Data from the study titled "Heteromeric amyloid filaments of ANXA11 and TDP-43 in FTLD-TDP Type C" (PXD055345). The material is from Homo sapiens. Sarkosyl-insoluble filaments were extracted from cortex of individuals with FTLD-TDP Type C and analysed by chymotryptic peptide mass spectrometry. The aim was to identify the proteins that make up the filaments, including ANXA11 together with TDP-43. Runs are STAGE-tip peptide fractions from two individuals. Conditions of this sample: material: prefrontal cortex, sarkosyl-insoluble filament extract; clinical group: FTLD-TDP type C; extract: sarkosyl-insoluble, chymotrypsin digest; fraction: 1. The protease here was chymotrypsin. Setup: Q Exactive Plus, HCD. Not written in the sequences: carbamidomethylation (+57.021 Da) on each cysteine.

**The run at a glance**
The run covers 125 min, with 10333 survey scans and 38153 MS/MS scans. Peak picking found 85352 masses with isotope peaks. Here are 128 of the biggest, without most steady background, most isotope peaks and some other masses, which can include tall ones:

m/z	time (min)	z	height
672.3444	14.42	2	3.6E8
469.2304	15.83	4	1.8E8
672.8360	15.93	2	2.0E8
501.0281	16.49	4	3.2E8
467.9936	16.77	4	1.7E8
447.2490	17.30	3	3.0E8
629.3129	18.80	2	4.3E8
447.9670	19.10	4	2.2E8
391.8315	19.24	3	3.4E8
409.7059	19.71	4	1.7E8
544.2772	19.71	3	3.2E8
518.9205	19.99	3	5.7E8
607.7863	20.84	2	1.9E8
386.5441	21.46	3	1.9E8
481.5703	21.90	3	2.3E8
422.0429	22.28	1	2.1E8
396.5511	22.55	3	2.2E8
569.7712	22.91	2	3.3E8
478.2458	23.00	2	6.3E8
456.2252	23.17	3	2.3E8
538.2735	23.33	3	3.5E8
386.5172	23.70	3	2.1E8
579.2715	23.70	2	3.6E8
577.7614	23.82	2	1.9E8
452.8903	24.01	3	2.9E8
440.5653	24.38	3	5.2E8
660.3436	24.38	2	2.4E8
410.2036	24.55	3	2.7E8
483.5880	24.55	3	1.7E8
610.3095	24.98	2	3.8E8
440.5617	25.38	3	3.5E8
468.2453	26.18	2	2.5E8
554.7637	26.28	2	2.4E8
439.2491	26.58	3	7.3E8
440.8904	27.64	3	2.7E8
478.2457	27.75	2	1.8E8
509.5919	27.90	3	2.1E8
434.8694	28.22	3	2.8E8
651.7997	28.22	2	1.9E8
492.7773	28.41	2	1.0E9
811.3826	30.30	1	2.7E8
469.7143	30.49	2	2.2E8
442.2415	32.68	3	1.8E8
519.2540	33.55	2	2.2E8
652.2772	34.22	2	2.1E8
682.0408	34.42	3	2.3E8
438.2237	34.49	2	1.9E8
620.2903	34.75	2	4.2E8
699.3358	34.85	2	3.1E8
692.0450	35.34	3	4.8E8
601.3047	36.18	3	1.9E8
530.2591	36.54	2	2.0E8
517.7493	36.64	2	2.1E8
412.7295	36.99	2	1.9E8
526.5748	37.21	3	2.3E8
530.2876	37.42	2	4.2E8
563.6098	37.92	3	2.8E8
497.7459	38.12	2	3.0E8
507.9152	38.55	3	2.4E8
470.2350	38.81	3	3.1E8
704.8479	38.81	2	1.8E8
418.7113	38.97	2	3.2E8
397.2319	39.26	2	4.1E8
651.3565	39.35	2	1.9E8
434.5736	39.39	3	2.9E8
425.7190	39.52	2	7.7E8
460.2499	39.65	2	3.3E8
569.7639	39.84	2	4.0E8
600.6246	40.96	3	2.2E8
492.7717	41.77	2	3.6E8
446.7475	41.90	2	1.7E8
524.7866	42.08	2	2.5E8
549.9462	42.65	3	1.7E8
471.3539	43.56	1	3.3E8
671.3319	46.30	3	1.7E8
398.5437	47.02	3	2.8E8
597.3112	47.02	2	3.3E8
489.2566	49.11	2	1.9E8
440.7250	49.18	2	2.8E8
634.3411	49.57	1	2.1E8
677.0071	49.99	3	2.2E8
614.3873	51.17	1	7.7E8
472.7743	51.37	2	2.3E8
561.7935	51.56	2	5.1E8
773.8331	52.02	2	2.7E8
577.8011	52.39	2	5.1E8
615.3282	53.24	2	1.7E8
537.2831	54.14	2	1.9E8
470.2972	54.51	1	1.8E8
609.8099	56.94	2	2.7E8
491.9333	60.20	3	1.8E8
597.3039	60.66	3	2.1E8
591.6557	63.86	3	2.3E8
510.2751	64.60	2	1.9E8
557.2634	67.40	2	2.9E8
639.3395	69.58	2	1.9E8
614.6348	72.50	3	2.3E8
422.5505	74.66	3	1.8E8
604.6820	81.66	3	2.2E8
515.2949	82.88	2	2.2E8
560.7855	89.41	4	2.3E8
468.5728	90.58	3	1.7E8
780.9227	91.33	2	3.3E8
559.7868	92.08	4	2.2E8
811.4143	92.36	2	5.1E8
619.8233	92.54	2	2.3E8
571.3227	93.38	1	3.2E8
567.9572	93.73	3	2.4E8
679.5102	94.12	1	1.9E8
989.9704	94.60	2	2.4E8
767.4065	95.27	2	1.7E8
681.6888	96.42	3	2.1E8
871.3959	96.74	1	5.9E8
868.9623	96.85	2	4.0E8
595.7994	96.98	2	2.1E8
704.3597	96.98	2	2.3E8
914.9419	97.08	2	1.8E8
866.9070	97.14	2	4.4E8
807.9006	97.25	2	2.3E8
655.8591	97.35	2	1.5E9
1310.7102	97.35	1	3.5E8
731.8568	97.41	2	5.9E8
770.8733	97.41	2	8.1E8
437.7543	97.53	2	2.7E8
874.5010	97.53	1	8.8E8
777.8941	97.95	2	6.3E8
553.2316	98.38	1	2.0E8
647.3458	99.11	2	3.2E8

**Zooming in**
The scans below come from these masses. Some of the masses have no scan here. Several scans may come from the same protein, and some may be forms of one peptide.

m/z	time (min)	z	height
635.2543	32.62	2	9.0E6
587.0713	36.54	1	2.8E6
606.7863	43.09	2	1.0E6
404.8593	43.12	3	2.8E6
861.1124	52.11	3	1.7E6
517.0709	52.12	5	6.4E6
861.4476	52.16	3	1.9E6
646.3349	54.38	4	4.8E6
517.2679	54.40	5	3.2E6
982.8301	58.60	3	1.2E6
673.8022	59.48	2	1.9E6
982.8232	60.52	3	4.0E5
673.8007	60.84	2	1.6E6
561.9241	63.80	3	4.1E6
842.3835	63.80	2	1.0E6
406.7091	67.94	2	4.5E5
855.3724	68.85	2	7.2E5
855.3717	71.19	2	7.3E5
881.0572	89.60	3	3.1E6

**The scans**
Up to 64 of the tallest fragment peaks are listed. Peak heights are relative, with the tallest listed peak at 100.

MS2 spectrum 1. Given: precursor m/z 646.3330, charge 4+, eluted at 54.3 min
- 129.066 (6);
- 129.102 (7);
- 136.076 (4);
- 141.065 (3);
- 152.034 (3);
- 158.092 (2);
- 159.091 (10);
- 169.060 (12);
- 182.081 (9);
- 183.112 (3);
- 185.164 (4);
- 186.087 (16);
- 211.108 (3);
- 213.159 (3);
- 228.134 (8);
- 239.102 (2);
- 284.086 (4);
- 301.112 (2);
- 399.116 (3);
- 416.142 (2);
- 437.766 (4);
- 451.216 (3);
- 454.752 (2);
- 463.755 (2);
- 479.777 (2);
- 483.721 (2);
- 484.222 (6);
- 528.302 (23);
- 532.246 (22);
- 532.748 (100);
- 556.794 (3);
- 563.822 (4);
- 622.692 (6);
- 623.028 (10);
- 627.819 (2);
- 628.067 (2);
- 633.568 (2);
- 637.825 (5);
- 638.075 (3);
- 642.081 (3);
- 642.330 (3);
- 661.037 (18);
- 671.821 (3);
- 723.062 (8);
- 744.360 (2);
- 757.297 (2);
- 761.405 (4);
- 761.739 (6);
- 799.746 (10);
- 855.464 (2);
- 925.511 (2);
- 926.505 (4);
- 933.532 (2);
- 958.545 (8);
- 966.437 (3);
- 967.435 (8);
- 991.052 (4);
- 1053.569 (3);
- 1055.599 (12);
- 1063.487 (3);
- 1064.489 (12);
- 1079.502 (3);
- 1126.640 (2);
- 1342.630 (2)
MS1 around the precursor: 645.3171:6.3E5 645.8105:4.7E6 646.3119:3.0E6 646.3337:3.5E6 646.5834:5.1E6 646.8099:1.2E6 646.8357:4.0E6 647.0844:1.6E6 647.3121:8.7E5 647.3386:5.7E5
Peak identities: 136.076: imm. Y, 158.092: a2, 159.091: imm. W, 169.060: b2-NH3, 182.081: y1, 186.087: b2, 211.108: y4-NH3^2, 284.086: b3-NH3, 301.112: b3, 399.116: b4-NH3, 416.142: b4, 479.777: y9^2, 528.302: y10^2, 563.822: y11^2, 622.692: y18^3, 623.028: y18^3 13C, 642.081: prec-NH3^4, 642.330: prec-NH3^4 13C, 661.037: y19^3, 723.062: y20^3, 761.405: y21^3, 761.739: y21^3 13C, 799.746: y22^3, 933.532: y18^2, 958.545: y9, 991.052: y19^2, 1055.599: y10, 1126.640: y11
Interpretation: GQDDWN(+0.98)GTRPSLKAPPARPVKGAY (85%) / none of these (15%)
Source protein: KH domain-containing, RNA-binding, signal transduction-associated protein 1 (KHDRBS1, Q07666)

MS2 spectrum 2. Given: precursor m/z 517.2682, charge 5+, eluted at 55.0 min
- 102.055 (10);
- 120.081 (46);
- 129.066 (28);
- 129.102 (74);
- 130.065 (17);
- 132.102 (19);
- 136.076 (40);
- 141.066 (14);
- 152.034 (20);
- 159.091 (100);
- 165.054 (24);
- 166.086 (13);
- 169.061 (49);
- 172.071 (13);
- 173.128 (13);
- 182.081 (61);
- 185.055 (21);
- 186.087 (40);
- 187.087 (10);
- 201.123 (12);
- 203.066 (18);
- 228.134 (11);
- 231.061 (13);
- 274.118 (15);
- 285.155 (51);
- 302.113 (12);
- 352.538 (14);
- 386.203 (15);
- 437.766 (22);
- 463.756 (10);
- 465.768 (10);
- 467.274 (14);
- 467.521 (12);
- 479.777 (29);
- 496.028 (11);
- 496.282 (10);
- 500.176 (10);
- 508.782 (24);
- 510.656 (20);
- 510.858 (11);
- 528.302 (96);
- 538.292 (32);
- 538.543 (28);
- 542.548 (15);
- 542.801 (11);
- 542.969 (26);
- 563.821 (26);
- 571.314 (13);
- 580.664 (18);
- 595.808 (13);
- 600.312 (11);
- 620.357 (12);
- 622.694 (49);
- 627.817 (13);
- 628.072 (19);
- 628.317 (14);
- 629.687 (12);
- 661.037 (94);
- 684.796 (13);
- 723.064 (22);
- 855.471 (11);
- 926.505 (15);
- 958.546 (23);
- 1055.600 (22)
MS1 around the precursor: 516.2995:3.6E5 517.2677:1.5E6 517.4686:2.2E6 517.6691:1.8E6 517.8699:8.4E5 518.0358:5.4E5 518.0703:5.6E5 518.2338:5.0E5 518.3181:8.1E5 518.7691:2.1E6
Same neutral mass as scan 1, at another charge. Shared peaks include scan 1's y9, y9^2, y10, y10^2, y11^2, y18^3, y19^3 and y20^3.
Peak identities: 129.066: internal-GA, 136.076: imm. Y, 159.091: imm. W, 169.061: b2-NH3, 173.128: internal-SL-CO, 182.081: y1, 186.087: b2, 201.123: internal-SL, 203.066: internal-DD-CO, 231.061: internal-DD, 274.118: internal-DW-CO, 302.113: internal-DW, 352.538: y10^3, 479.777: y9^2, 528.302: y10^2, 563.821: y11^2, 622.694: y18^3, 661.037: y19^3, 723.064: y20^3, 958.546: y9, 1055.600: y10
Interpretation: GQDDWN(+0.98)GTRPSLKAPPARPVKGAY (85%) / none of these (15%)
Source protein: KH domain-containing, RNA-binding, signal transduction-associated protein 1 (KHDRBS1, Q07666)

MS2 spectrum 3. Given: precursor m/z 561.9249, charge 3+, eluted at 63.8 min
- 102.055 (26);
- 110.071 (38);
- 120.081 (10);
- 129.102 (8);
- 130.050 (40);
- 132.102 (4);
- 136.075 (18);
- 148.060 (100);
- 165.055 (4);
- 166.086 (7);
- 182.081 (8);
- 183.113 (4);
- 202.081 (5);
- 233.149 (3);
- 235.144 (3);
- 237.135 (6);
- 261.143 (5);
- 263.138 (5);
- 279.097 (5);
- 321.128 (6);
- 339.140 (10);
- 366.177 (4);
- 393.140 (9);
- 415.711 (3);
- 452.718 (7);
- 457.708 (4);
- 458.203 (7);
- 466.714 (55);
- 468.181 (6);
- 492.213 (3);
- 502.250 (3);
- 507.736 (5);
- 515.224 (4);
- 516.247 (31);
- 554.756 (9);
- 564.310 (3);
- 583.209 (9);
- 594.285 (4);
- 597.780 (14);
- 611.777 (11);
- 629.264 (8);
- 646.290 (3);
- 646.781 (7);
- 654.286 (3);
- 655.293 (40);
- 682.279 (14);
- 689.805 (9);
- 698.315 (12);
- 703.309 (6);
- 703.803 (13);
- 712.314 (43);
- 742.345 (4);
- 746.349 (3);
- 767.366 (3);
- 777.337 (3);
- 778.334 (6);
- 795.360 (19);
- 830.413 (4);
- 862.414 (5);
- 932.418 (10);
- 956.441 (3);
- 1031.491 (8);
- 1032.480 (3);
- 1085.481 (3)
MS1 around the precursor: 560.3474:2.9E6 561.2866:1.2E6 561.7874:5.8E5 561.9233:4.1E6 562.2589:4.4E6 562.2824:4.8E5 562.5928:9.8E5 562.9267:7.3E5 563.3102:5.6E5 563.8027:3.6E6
Peak identities: 102.055: imm. E, 110.071: imm. H, 130.050: y1-H2O, 136.075: imm. Y, 148.060: y1, 202.081: b2, 235.144: internal-VY-CO, 237.135: internal-HV, 261.143: y2, 263.138: internal-VY, 279.097: internal-YD, 321.128: b3-H2O, 339.140: b3, 393.140: internal-YDN, 457.708: b8-H2O^2, 458.203: b8-NH3^2, 466.714: b8^2, 468.181: b4, 507.736: b9-NH3^2, 515.224: internal-HVYD, 516.247: b9^2, 583.209: b5, 597.780: b10^2, 646.290: b11-H2O^2, 646.781: b11-NH3^2, 654.286: a6, 655.293: b11^2, 682.279: b6, 703.309: b12-H2O^2, 703.803: b12-NH3^2, 712.314: b12^2, 767.366: a7, 778.334: b7-NH3, 795.360: b7, 932.418: b8, 1031.491: b9
Interpretation: SNHEDVIHVYDNIE (99%)
Source protein: Translational activator of cytochrome c oxidase 1 (TACO1, Q9BSH4)

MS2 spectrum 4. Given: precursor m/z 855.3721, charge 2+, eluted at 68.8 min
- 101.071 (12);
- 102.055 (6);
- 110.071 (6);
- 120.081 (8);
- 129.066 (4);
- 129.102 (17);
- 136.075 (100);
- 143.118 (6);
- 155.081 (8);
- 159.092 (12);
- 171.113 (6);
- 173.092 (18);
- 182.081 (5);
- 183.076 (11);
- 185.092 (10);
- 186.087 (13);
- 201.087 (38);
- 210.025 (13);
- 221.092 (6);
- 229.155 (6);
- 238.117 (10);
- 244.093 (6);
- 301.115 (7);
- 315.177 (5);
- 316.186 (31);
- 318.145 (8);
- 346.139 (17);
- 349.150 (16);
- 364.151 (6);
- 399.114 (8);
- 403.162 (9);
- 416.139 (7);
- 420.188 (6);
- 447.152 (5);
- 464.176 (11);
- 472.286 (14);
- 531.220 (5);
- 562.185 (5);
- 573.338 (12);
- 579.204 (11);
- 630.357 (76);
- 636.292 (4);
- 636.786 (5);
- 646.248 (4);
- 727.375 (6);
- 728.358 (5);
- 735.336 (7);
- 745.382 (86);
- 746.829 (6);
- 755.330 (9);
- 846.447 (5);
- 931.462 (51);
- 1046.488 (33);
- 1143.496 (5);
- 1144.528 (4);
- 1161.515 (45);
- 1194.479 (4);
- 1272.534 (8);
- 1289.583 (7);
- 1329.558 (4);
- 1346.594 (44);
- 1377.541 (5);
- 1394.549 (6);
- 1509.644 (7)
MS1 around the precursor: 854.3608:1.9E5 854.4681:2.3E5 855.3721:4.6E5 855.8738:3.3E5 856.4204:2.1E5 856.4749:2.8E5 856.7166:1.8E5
Peak identities: 101.071: imm. Q, 102.055: a1, 136.075: imm. Y, 159.092: imm. W, 173.092: a2, 183.076: b2-H2O, 185.092: internal-PS, 186.087: internal-GQ, 201.087: b2, 221.092: internal-YG, 244.093: internal-QD, 301.115: internal-GQD, 315.177: internal-GTR, 316.186: y3, 346.139: b3-H2O, 349.150: internal-YGQ, 364.151: b3, 403.162: b4-H2O, 416.139: internal-GQDD, 420.188: internal-AYGQ, 464.176: internal-YGQD, 472.286: y4, 531.220: b5-H2O, 573.338: y5, 630.357: y6, 636.292: y11-H2O^2, 646.248: b6-H2O, 727.375: y7-H2O, 728.358: y7-NH3, 745.382: y7, 755.330: y13^2, 931.462: y8, 1046.488: y9, 1143.496: y10-H2O, 1161.515: y10, 1272.534: y11-NH3, 1289.583: y11, 1329.558: y12-NH3, 1346.594: y12, 1377.541: b12-NH3, 1394.549: b12, 1509.644: y13
Interpretation: EAYGQDDWN(+0.98)GTRPSL (99%)
Source protein: KH domain-containing, RNA-binding, signal transduction-associated protein 1 (KHDRBS1, Q07666)

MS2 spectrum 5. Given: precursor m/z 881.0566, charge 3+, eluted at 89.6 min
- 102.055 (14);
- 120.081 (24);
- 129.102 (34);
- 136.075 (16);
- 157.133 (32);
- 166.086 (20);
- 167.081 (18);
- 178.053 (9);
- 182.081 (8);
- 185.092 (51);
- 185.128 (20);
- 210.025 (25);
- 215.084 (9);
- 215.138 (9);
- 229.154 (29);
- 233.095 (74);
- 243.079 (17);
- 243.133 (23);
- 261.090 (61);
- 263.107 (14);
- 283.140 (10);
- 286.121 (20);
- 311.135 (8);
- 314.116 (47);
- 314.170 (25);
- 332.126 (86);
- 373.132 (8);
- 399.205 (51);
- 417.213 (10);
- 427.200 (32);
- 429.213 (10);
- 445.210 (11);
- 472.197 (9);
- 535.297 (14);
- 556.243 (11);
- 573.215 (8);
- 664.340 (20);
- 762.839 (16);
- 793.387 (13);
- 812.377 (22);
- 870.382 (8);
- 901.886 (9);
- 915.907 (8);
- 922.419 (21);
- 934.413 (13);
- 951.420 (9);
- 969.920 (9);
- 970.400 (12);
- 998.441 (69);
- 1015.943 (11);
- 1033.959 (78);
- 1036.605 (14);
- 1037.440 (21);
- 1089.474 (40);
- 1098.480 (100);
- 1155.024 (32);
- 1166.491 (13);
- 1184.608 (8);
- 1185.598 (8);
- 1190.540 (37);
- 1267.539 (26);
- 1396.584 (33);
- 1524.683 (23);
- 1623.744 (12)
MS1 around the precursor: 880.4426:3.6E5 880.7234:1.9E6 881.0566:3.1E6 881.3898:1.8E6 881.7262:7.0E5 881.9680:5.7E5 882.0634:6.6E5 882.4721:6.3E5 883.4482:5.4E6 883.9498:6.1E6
Peak identities: 102.055: a1, 120.081: imm. F, 157.133: internal-AI-CO, 166.086: y1, 185.128: internal-AI, 215.138: internal-IE-CO, 233.095: a2, 243.079: b2-H2O, 243.133: internal-IE, 261.090: b2, 314.116: b3-H2O, 314.170: internal-AIE, 332.126: b3, 373.132: internal-GAED, 417.213: a4, 427.200: b4-H2O, 445.210: b4, 535.297: y4, 556.243: b5-H2O, 664.340: y5, 762.839: y12^2, 793.387: y6, 812.377: y13^2, 922.419: y7, 934.413: y15^2, 998.441: y17^2, 1033.959: y18^2, 1089.474: y19-H2O^2, 1098.480: y19^2, 1155.024: y20^2, 1166.491: y9, 1190.540: y21^2, 1267.539: y10, 1396.584: y11, 1524.683: y12, 1623.744: y13
Interpretation: EMAIEAGAEDVKETEDEEERNVF selected as M+1 (99%)
Source protein: Translational activator of cytochrome c oxidase 1 (TACO1, Q9BSH4)

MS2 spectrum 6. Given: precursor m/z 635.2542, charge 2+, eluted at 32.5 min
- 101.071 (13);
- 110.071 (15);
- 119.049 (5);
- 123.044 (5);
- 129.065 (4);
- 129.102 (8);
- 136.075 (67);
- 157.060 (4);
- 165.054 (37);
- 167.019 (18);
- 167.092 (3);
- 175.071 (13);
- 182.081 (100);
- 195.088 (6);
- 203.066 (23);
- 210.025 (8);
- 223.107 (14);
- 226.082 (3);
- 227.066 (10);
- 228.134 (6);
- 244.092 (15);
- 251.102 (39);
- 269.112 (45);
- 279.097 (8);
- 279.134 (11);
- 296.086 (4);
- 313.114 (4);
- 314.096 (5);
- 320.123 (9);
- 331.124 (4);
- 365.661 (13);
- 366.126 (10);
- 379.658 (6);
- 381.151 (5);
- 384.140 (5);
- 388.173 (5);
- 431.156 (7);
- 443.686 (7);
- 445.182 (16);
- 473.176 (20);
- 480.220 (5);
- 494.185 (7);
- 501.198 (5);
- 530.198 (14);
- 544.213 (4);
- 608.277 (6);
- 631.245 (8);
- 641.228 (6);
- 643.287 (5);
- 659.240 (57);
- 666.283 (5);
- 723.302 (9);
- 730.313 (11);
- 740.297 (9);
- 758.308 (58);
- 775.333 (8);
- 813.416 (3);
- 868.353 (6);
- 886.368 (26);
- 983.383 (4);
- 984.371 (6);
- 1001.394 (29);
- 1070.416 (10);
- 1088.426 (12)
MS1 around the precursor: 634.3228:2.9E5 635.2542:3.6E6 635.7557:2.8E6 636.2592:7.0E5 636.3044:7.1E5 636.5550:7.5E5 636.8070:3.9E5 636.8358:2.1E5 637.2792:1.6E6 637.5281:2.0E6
Peak identities: 101.071: imm. Q, 110.071: imm. H, 136.075: imm. Y, 167.092: internal-GH-CO, 175.071: internal-DS-CO, 182.081: y1, 195.088: internal-GH, 203.066: internal-DS, 228.134: internal-VQ, 244.092: internal-QD, 251.102: a2, 269.112: y2, 279.097: b2, 313.114: internal-QDS-H2O, 331.124: internal-QDS, 366.126: y3-H2O, 379.658: b7^2, 381.151: internal-GHGE, 384.140: y3, 443.686: b8^2, 445.182: a4, 473.176: b4, 494.185: y4-H2O, 501.198: b9^2, 530.198: b5, 631.245: a6, 641.228: b6-H2O, 659.240: b6, 730.313: a7, 758.308: b7, 868.353: b8-H2O, 886.368: b8, 983.383: b9-H2O, 984.371: b9-NH3, 1001.394: b9, 1070.416: b10-H2O, 1088.426: b10
Interpretation: DYGHGEVQDSY (99%)
Source protein: KH domain-containing, RNA-binding, signal transduction-associated protein 1 (KHDRBS1, Q07666)

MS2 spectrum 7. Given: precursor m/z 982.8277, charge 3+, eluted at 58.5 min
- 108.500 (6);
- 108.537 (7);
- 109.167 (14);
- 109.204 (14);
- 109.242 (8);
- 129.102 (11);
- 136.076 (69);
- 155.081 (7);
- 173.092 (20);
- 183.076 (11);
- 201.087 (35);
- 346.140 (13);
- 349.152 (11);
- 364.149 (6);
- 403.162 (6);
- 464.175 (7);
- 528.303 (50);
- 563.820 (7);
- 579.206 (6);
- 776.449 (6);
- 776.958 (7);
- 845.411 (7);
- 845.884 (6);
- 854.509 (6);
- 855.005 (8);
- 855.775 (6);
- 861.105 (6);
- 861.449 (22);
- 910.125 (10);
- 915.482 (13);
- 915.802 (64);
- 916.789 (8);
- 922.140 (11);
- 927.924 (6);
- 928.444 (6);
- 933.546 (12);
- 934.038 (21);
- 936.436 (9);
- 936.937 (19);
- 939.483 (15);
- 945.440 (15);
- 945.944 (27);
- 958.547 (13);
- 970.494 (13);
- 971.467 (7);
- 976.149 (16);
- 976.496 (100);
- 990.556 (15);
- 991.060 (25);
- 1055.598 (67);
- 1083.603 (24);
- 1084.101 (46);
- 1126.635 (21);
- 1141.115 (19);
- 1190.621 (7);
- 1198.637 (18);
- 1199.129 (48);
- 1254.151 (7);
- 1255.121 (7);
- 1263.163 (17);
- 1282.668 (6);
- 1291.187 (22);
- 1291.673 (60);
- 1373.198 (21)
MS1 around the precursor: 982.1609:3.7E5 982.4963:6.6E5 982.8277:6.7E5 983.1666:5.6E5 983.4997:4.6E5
Peak identities: 136.076: imm. Y, 173.092: a2, 183.076: b2-H2O, 201.087: b2, 346.140: b3-H2O, 349.152: internal-YGQ, 364.149: b3, 403.162: b4-H2O, 464.175: internal-YGQD, 528.303: y10^2, 563.820: y11^2, 776.449: y15^2, 776.958: y15^2 13C, 845.884: b15^2, 854.509: y16^2, 855.005: y16^2 13C, 933.546: y18^2, 936.436: b17-H2O^2, 936.937: b17-NH3^2, 945.440: b17^2, 945.944: b17^2 13C, 958.547: y9, 976.149: prec-H2O^3, 976.496: prec-NH3^3, 990.556: y19^2, 991.060: y19^2 13C, 1055.598: y10, 1083.603: y20^2, 1084.101: y20^2 13C, 1126.635: y11, 1141.115: y21^2, 1198.637: y22^2, 1199.129: y22^2 13C, 1254.151: y23-NH3^2, 1282.668: y24-NH3^2, 1291.187: y24^2, 1373.198: b26-H2O^2
Interpretation: EAYGQDDWNGTRPSLKAPPARPVKGAY selected as M+2 (90%) / EAYGQ(+0.98)DDWNGTRPSLKAPPARPVKGAY selected as M+1 (5%)
Source protein: KH domain-containing, RNA-binding, signal transduction-associated protein 1 (KHDRBS1, Q07666)

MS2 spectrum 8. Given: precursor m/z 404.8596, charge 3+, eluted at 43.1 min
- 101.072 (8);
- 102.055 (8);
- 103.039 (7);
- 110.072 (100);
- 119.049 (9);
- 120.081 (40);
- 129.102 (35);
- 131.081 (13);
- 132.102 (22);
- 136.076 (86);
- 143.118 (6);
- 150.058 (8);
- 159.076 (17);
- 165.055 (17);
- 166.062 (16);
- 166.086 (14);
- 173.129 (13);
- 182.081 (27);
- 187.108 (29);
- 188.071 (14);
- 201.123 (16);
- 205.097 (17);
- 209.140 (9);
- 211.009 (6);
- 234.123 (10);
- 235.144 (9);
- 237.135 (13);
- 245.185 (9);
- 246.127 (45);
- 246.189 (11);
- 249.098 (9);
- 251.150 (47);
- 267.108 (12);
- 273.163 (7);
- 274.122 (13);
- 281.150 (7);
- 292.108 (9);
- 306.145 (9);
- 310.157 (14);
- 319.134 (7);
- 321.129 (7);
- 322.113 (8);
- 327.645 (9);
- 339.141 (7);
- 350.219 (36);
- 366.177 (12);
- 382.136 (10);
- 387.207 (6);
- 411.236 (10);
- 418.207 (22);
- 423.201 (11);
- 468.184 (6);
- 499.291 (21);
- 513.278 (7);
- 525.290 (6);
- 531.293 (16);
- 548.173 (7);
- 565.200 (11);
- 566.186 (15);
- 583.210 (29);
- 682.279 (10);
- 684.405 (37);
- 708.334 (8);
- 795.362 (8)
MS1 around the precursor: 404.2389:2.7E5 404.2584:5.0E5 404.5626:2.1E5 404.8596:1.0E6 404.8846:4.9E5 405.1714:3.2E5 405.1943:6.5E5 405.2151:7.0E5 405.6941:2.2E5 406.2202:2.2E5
Compared with scan 3, the neutral mass is about 471.20 Da lighter. Shared peaks include scan 3's b3, b4, b5, b6 and b7.
Peak identities: 102.055: imm. E, 110.072: imm. H, 136.076: imm. Y, 182.081: y1, 281.150: y2, 292.108: b5^2, 321.129: b3-H2O, 322.113: b3-NH3, 339.141: b3, 350.219: internal-VIH, 382.136: internal-HED, 418.207: y3, 468.184: b4, 513.278: y4-H2O, 531.293: y4, 565.200: b5-H2O, 566.186: b5-NH3, 583.210: b5, 682.279: b6, 795.362: b7
Interpretation: SNHEDVIHVY (99%)
Source protein: Translational activator of cytochrome c oxidase 1 (TACO1, Q9BSH4)

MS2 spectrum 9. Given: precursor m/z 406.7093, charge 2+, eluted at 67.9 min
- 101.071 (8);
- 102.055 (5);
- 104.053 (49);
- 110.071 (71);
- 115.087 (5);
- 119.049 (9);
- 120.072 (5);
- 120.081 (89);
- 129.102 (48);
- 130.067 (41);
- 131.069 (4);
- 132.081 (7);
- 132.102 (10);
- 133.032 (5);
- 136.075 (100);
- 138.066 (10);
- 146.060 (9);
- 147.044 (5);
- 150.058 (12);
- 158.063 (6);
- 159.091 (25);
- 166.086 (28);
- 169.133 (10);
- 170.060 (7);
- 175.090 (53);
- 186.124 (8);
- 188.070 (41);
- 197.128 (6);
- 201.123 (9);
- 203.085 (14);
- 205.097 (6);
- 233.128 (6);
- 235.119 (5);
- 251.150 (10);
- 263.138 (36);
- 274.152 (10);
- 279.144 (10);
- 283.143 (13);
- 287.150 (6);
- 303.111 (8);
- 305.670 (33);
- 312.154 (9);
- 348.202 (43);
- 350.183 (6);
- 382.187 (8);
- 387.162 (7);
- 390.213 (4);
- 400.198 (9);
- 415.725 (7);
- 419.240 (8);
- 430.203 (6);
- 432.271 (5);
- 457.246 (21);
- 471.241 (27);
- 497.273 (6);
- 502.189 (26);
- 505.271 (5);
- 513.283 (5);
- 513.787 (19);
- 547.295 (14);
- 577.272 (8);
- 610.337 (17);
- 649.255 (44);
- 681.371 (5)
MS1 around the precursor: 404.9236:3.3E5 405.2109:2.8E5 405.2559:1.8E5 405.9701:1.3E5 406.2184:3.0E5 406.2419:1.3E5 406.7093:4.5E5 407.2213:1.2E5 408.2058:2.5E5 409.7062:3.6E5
Peak identities: 104.053: imm. M, 110.071: imm. H, 120.081: imm. F, 166.086: y1, 175.090: a2, 203.085: b2, 263.138: y2, 305.670: y5^2, 348.202: internal-PLH, 382.187: y3-H2O, 400.198: y3, 419.240: internal-APLH, 513.283: y4, 610.337: y5, 681.371: y6
Interpretation: MAPLHPF (99%)
Source protein: RasGAP-activating-like protein 1 (RASAL1, O95294)

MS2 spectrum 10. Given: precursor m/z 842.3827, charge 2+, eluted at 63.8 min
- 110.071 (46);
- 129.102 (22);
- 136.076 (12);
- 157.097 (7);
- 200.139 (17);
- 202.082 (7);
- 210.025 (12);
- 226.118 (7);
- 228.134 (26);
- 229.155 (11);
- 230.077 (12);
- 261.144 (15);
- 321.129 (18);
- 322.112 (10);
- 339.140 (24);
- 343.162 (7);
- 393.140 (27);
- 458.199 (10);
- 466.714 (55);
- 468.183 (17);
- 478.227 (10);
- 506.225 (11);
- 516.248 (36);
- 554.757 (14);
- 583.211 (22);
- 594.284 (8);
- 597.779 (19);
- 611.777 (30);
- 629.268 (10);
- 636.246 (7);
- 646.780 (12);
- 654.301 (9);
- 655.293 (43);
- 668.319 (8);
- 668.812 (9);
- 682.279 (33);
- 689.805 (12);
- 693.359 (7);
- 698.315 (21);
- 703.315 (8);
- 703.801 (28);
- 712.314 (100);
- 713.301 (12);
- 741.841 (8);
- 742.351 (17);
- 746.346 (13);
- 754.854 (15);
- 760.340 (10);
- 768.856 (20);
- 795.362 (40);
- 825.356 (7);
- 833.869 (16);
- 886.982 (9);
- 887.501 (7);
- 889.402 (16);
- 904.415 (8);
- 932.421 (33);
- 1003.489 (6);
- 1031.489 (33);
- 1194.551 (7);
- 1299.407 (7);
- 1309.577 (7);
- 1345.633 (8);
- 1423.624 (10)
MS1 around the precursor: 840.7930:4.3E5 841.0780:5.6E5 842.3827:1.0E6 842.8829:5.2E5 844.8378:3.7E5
The same neutral mass as scan 3, at another charge and at about the same time. Shared peaks include scan 3's b8, b8^2, b9, b9^2, b10^2, b11^2, b12^2 and y2.
Peak identities: 110.071: imm. H, 136.076: imm. Y, 200.139: internal-NI-CO, 202.082: b2, 228.134: internal-NI, 230.077: internal-DN, 261.144: y2, 321.129: b3-H2O, 322.112: b3-NH3, 339.140: b3, 343.162: internal-DNI, 393.140: internal-YDN, 458.199: b8-NH3^2, 466.714: b8^2, 468.183: b4, 506.225: internal-YDNI, 516.248: b9^2, 583.211: b5, 597.779: b10^2, 636.246: y5-NH3, 646.780: b11-NH3^2, 655.293: b11^2, 682.279: b6, 703.315: b12-H2O^2, 703.801: b12-NH3^2, 712.314: b12^2, 741.841: y12^2, 760.340: b13-NH3^2, 768.856: b13^2, 795.362: b7, 833.869: prec-NH3^2, 889.402: y7, 932.421: b8, 1003.489: a9, 1031.489: b9, 1194.551: b10, 1309.577: b11, 1345.633: y11, 1423.624: b12
Interpretation: SNHEDVIHVYDNIE (99%)
Source protein: Translational activator of cytochrome c oxidase 1 (TACO1, Q9BSH4)

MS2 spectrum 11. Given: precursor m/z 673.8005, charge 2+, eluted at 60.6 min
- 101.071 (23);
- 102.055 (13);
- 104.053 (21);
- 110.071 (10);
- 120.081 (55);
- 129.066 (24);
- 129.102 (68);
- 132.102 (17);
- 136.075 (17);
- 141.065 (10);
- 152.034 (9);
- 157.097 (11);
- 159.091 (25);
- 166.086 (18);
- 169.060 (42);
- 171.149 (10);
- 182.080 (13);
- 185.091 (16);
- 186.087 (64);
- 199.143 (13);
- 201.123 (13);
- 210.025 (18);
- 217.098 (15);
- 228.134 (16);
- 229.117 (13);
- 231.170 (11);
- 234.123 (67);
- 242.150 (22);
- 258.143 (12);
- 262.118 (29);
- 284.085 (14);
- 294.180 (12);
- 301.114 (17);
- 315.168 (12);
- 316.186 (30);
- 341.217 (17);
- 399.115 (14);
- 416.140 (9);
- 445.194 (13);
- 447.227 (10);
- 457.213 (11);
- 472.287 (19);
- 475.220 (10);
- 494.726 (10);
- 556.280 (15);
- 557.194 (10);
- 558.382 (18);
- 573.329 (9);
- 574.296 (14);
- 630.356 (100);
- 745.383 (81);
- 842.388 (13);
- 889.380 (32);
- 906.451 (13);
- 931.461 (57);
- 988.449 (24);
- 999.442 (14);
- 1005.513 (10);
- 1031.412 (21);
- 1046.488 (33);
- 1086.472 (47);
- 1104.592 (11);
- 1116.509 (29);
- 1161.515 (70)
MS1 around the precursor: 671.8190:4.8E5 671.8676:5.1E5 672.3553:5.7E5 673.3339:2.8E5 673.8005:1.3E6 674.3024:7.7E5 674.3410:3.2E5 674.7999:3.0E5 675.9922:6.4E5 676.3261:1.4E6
Against scan 4, the neutral mass is about 363.14 Da lighter. The peaks in common include scan 4's y3, y4, y5, y6, y7, y8, y9 and y10. Shifted by that mass: that scan's b12 to 1031.412 (b9 here).
Peak identities: 101.071: imm. Q, 132.102: y1, 157.097: internal-PS-CO, 159.091: imm. W, 169.060: b2-NH3, 185.091: internal-PS, 186.087: b2, 201.123: y2-H2O, 284.085: b3-NH3, 301.114: b3, 316.186: y3, 399.115: b4-NH3, 416.140: b4, 472.287: y4, 573.329: y5, 630.356: y6, 745.383: y7, 931.461: y8, 1031.412: b9, 1046.488: y9, 1161.515: y10
Interpretation: GQDDWN(+0.98)GTRPSL (99%)
Source protein: KH domain-containing, RNA-binding, signal transduction-associated protein 1 (KHDRBS1, Q07666)

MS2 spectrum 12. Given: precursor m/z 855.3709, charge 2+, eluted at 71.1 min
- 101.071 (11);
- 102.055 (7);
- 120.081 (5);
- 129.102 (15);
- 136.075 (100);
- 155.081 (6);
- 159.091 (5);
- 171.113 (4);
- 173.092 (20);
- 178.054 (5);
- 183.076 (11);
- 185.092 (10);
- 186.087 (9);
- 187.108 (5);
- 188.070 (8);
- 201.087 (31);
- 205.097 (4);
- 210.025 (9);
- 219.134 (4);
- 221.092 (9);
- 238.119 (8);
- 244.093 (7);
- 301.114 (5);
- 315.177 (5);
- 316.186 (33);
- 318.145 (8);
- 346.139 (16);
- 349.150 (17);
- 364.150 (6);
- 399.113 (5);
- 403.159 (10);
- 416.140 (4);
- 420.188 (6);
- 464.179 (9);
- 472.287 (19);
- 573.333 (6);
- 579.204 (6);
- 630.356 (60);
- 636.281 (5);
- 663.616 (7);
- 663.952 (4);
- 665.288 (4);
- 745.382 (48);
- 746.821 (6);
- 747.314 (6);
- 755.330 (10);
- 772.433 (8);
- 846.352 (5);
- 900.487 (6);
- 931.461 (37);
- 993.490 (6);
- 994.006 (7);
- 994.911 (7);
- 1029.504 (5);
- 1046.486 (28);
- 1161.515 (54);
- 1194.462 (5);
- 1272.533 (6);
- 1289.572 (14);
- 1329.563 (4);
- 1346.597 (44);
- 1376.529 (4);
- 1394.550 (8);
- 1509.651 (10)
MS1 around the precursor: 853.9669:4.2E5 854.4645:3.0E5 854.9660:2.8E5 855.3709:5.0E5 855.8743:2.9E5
The same precursor as scan 4, but 2 min later. Recurring here: that scan's y7, y8, y9, y10, y11, y12, y13 and y13^2.
Peak identities: 101.071: imm. Q, 102.055: a1, 136.075: imm. Y, 159.091: imm. W, 173.092: a2, 183.076: b2-H2O, 185.092: internal-PS, 186.087: internal-GQ, 201.087: b2, 219.134: y2, 221.092: internal-YG, 244.093: internal-QD, 301.114: internal-GQD, 315.177: internal-GTR, 316.186: y3, 346.139: b3-H2O, 349.150: internal-YGQ, 364.150: b3, 403.159: b4-H2O, 416.140: internal-GQDD, 420.188: internal-AYGQ, 464.179: internal-YGQD, 472.287: y4, 573.333: y5, 630.356: y6, 636.281: y11-H2O^2, 665.288: y12-NH3^2, 745.382: y7, 746.821: y13-NH3^2, 755.330: y13^2, 931.461: y8, 1046.486: y9, 1161.515: y10, 1289.572: y11, 1329.563: y12-NH3, 1346.597: y12, 1394.550: b12, 1509.651: y13
Interpretation: EAYGQDDWN(+0.98)GTRPSL (99%)
Source protein: KH domain-containing, RNA-binding, signal transduction-associated protein 1 (KHDRBS1, Q07666)

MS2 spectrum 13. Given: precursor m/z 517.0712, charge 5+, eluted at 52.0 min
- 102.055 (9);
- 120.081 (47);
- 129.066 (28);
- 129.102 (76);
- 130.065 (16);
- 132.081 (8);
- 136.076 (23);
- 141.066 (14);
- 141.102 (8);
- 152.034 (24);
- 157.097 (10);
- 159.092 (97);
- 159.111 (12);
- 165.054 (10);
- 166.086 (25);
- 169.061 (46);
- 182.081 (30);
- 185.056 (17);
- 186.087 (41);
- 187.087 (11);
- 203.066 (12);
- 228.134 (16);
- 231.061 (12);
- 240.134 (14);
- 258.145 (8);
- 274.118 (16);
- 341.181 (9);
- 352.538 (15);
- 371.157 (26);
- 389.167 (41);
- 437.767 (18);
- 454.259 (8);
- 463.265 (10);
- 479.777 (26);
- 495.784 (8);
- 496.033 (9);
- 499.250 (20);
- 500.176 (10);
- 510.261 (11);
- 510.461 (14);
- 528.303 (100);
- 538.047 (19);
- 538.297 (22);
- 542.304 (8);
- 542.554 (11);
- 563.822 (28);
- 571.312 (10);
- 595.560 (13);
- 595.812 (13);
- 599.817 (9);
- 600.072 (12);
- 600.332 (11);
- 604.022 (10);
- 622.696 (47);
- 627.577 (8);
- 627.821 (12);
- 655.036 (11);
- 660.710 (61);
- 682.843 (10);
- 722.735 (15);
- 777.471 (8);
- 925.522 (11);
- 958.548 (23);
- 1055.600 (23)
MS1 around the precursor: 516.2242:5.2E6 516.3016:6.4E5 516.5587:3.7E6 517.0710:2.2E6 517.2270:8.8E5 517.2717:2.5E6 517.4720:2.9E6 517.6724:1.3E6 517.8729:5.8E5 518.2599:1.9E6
Compared with scan 1, the neutral mass is about 0.98 Da lighter. Recurring here: that scan's b2, y1, y9, y9^2, y10, y10^2, y11^2 and y18^3. Moved by the same mass, divided by the ion's charge: scan 1's y19^3 to 660.710, y20^3 to 722.735.
Peak identities: 129.066: internal-GA, 136.076: imm. Y, 159.092: imm. W, 169.061: b2-NH3, 182.081: y1, 186.087: b2, 203.066: internal-DD-CO, 231.061: internal-DD, 352.538: y10^3, 479.777: y9^2, 528.303: y10^2, 563.822: y11^2, 622.696: y18^3, 660.710: y19^3, 722.735: y20^3, 958.548: y9, 1055.600: y10
Interpretation: GQDDWNGTRPSLKAPPARPVKGAY (90%)
Source protein: KH domain-containing, RNA-binding, signal transduction-associated protein 1 (KHDRBS1, Q07666)

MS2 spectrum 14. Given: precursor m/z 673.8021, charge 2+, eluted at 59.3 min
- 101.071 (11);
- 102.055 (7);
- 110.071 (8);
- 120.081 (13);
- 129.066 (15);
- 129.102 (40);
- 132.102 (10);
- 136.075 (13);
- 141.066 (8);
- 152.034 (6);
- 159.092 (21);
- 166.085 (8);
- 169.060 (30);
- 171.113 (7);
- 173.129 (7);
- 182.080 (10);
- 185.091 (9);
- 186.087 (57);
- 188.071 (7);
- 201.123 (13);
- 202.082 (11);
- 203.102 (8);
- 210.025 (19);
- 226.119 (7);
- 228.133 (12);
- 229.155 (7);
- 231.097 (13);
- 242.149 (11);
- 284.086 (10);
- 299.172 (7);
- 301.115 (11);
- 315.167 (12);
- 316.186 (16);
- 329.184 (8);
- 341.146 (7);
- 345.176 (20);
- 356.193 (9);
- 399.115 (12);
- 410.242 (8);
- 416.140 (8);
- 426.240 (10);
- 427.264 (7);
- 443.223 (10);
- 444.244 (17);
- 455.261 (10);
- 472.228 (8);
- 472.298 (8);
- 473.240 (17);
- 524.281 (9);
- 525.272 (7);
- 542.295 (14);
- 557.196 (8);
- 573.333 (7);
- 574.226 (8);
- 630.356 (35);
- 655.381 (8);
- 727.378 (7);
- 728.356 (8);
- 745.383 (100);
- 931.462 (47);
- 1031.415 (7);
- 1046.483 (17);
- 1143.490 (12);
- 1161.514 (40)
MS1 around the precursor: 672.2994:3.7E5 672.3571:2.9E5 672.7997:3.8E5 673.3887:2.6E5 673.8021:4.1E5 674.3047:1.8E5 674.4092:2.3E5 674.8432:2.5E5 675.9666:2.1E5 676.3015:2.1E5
Same precursor as scan 11. Recurring here: scan 11's y1, y3, y5, y6, y7, y8, y9 and y10.
Peak identities: 101.071: imm. Q, 132.102: y1, 159.092: imm. W, 169.060: b2-NH3, 185.091: internal-PS, 186.087: b2, 201.123: y2-H2O, 284.086: b3-NH3, 301.115: b3, 316.186: y3, 399.115: b4-NH3, 416.140: b4, 455.261: y4-NH3, 573.333: y5, 630.356: y6, 727.378: y7-H2O, 728.356: y7-NH3, 745.383: y7, 931.462: y8, 1031.415: b9, 1046.483: y9, 1161.514: y10
Interpretation: GQDDWN(+0.98)GTRPSL (99%)
Source protein: KH domain-containing, RNA-binding, signal transduction-associated protein 1 (KHDRBS1, Q07666)

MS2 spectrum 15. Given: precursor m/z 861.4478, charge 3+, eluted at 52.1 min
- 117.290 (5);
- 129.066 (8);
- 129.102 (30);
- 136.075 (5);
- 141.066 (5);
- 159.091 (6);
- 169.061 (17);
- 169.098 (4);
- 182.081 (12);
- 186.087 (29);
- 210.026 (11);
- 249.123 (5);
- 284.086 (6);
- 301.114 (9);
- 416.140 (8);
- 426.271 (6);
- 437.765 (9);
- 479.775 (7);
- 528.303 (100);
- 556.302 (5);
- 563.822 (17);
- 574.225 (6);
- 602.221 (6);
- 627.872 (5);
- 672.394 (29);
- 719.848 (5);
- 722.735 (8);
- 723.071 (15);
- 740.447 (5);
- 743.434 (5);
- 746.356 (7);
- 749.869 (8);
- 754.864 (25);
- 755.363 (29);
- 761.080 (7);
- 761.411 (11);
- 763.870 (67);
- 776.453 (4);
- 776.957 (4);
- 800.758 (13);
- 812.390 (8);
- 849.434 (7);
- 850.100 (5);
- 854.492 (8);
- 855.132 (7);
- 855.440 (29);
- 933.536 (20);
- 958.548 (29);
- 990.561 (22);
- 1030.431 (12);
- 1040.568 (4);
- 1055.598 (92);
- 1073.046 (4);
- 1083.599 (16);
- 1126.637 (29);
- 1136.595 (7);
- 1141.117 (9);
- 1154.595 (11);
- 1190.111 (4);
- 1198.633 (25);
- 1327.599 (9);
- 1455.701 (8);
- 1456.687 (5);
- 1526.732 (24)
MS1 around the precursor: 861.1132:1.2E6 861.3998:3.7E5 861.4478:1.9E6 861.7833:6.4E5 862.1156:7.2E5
Peak identities: 129.066: internal-GA, 136.075: imm. Y, 159.091: imm. W, 169.061: b2-NH3, 169.098: internal-AP, 182.081: y1, 186.087: b2, 284.086: b3-NH3, 301.114: b3, 416.140: b4, 426.271: internal-PSLK, 479.775: y9^2, 528.303: y10^2, 563.822: y11^2, 574.225: a5, 602.221: b5, 627.872: y12^2, 754.864: b14-H2O^2, 755.363: b14-NH3^2, 761.080: y21^3, 761.411: y21^3 13C, 763.870: b14^2, 776.453: y15^2, 776.957: y15^2 13C, 812.390: b15^2, 855.440: prec-NH3^3, 933.536: y18^2, 958.548: y9, 990.561: y19^2, 1030.431: b9, 1055.598: y10, 1083.599: y20^2, 1126.637: y11, 1136.595: b21^2, 1141.117: y21^2, 1190.111: y22-NH3^2, 1198.633: y22^2, 1327.599: b12, 1455.701: b13, 1526.732: b14
Interpretation: GQDDWNGTRPSLKAPPARPVKGAY selected as M+1 (99%)
Source protein: KH domain-containing, RNA-binding, signal transduction-associated protein 1 (KHDRBS1, Q07666)

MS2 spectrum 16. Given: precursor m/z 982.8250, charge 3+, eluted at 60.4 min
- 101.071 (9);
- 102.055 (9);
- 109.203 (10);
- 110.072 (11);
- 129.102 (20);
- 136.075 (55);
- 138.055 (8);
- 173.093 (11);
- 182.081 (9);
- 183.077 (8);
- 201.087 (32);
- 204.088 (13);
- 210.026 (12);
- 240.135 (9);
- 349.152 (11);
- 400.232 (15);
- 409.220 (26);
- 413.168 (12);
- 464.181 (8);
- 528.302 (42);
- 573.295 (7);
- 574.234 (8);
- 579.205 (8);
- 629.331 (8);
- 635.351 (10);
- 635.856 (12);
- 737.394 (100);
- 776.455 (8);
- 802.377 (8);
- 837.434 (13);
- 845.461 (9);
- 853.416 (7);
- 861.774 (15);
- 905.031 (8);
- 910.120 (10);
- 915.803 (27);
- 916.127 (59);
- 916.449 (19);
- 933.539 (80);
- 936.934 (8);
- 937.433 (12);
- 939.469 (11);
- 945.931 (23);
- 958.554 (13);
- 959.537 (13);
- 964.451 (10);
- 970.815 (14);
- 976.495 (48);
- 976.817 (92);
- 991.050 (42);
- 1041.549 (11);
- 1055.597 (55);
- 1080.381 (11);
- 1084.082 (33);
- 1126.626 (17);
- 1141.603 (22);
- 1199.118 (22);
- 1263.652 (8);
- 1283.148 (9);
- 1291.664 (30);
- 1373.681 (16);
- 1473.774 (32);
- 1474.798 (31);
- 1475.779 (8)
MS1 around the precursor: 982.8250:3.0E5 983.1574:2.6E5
Peak identities: 101.071: imm. Q, 102.055: a1, 136.075: imm. Y, 173.093: a2, 182.081: y1, 183.077: b2-H2O, 201.087: b2, 349.152: internal-YGQ, 528.302: y10^2, 776.455: y15^2, 905.031: y17^2, 933.539: y18^2, 936.934: b17-H2O^2, 937.433: b17-NH3^2, 939.469: y26^3, 945.931: b17^2, 958.554: y9, 976.495: prec-H2O^3, 976.817: prec-NH3^3, 991.050: y19^2, 1055.597: y10, 1080.381: b9, 1084.082: y20^2, 1126.626: y11, 1141.603: y21^2, 1199.118: y22^2, 1283.148: y24-NH3^2, 1291.664: y24^2, 1373.681: b26-H2O^2
Interpretation: EAYGQDDWN(+0.98)GTRPSLKAPPARPVKGAY selected as M+1 (90%)
Source protein: KH domain-containing, RNA-binding, signal transduction-associated protein 1 (KHDRBS1, Q07666)

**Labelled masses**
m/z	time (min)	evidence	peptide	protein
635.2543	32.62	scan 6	DYGHGEVQDSY	KHDRBS1
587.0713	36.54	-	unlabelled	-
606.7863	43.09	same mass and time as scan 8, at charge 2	SNHEDVIHVY	TACO1
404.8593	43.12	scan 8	SNHEDVIHVY	TACO1
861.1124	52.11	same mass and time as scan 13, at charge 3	GQDDWNGTRPSLKAPPARPVKGAY	KHDRBS1
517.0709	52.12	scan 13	GQDDWNGTRPSLKAPPARPVKGAY	KHDRBS1
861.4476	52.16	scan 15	GQDDWNGTRPSLKAPPARPVKGAY selected as M+1	KHDRBS1
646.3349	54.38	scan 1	GQDDWN(+0.98)GTRPSLKAPPARPVKGAY	KHDRBS1
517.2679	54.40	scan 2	GQDDWN(+0.98)GTRPSLKAPPARPVKGAY	KHDRBS1
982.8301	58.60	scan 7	EAYGQDDWNGTRPSLKAPPARPVKGAY selected as M+2	KHDRBS1
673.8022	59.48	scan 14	GQDDWN(+0.98)GTRPSL	KHDRBS1
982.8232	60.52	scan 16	EAYGQDDWN(+0.98)GTRPSLKAPPARPVKGAY selected as M+1	KHDRBS1
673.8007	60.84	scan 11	GQDDWN(+0.98)GTRPSL	KHDRBS1
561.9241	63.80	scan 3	SNHEDVIHVYDNIE	TACO1
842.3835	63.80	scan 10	SNHEDVIHVYDNIE	TACO1
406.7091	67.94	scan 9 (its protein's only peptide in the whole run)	MAPLHPF	RASAL1 (rests on one peptide)
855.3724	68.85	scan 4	EAYGQDDWN(+0.98)GTRPSL	KHDRBS1
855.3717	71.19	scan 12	EAYGQDDWN(+0.98)GTRPSL	KHDRBS1
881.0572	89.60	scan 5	EMAIEAGAEDVKETEDEEERNVF selected as M+1	TACO1

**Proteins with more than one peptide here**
- Scans 1, 2, 4, 6, 7, 11, 12, 13, 14, 15 and 16: 5 peptides of KH domain-containing, RNA-binding, signal transduction-associated protein 1 (KHDRBS1, Q07666). These scans cover residues 398-435 of its 443 residues.
- Scans 3, 5, 8 and 10: 3 peptides of Translational activator of cytochrome c oxidase 1 (TACO1, Q9BSH4). These scans cover residues 208-230 and 284-297 of its 297 residues.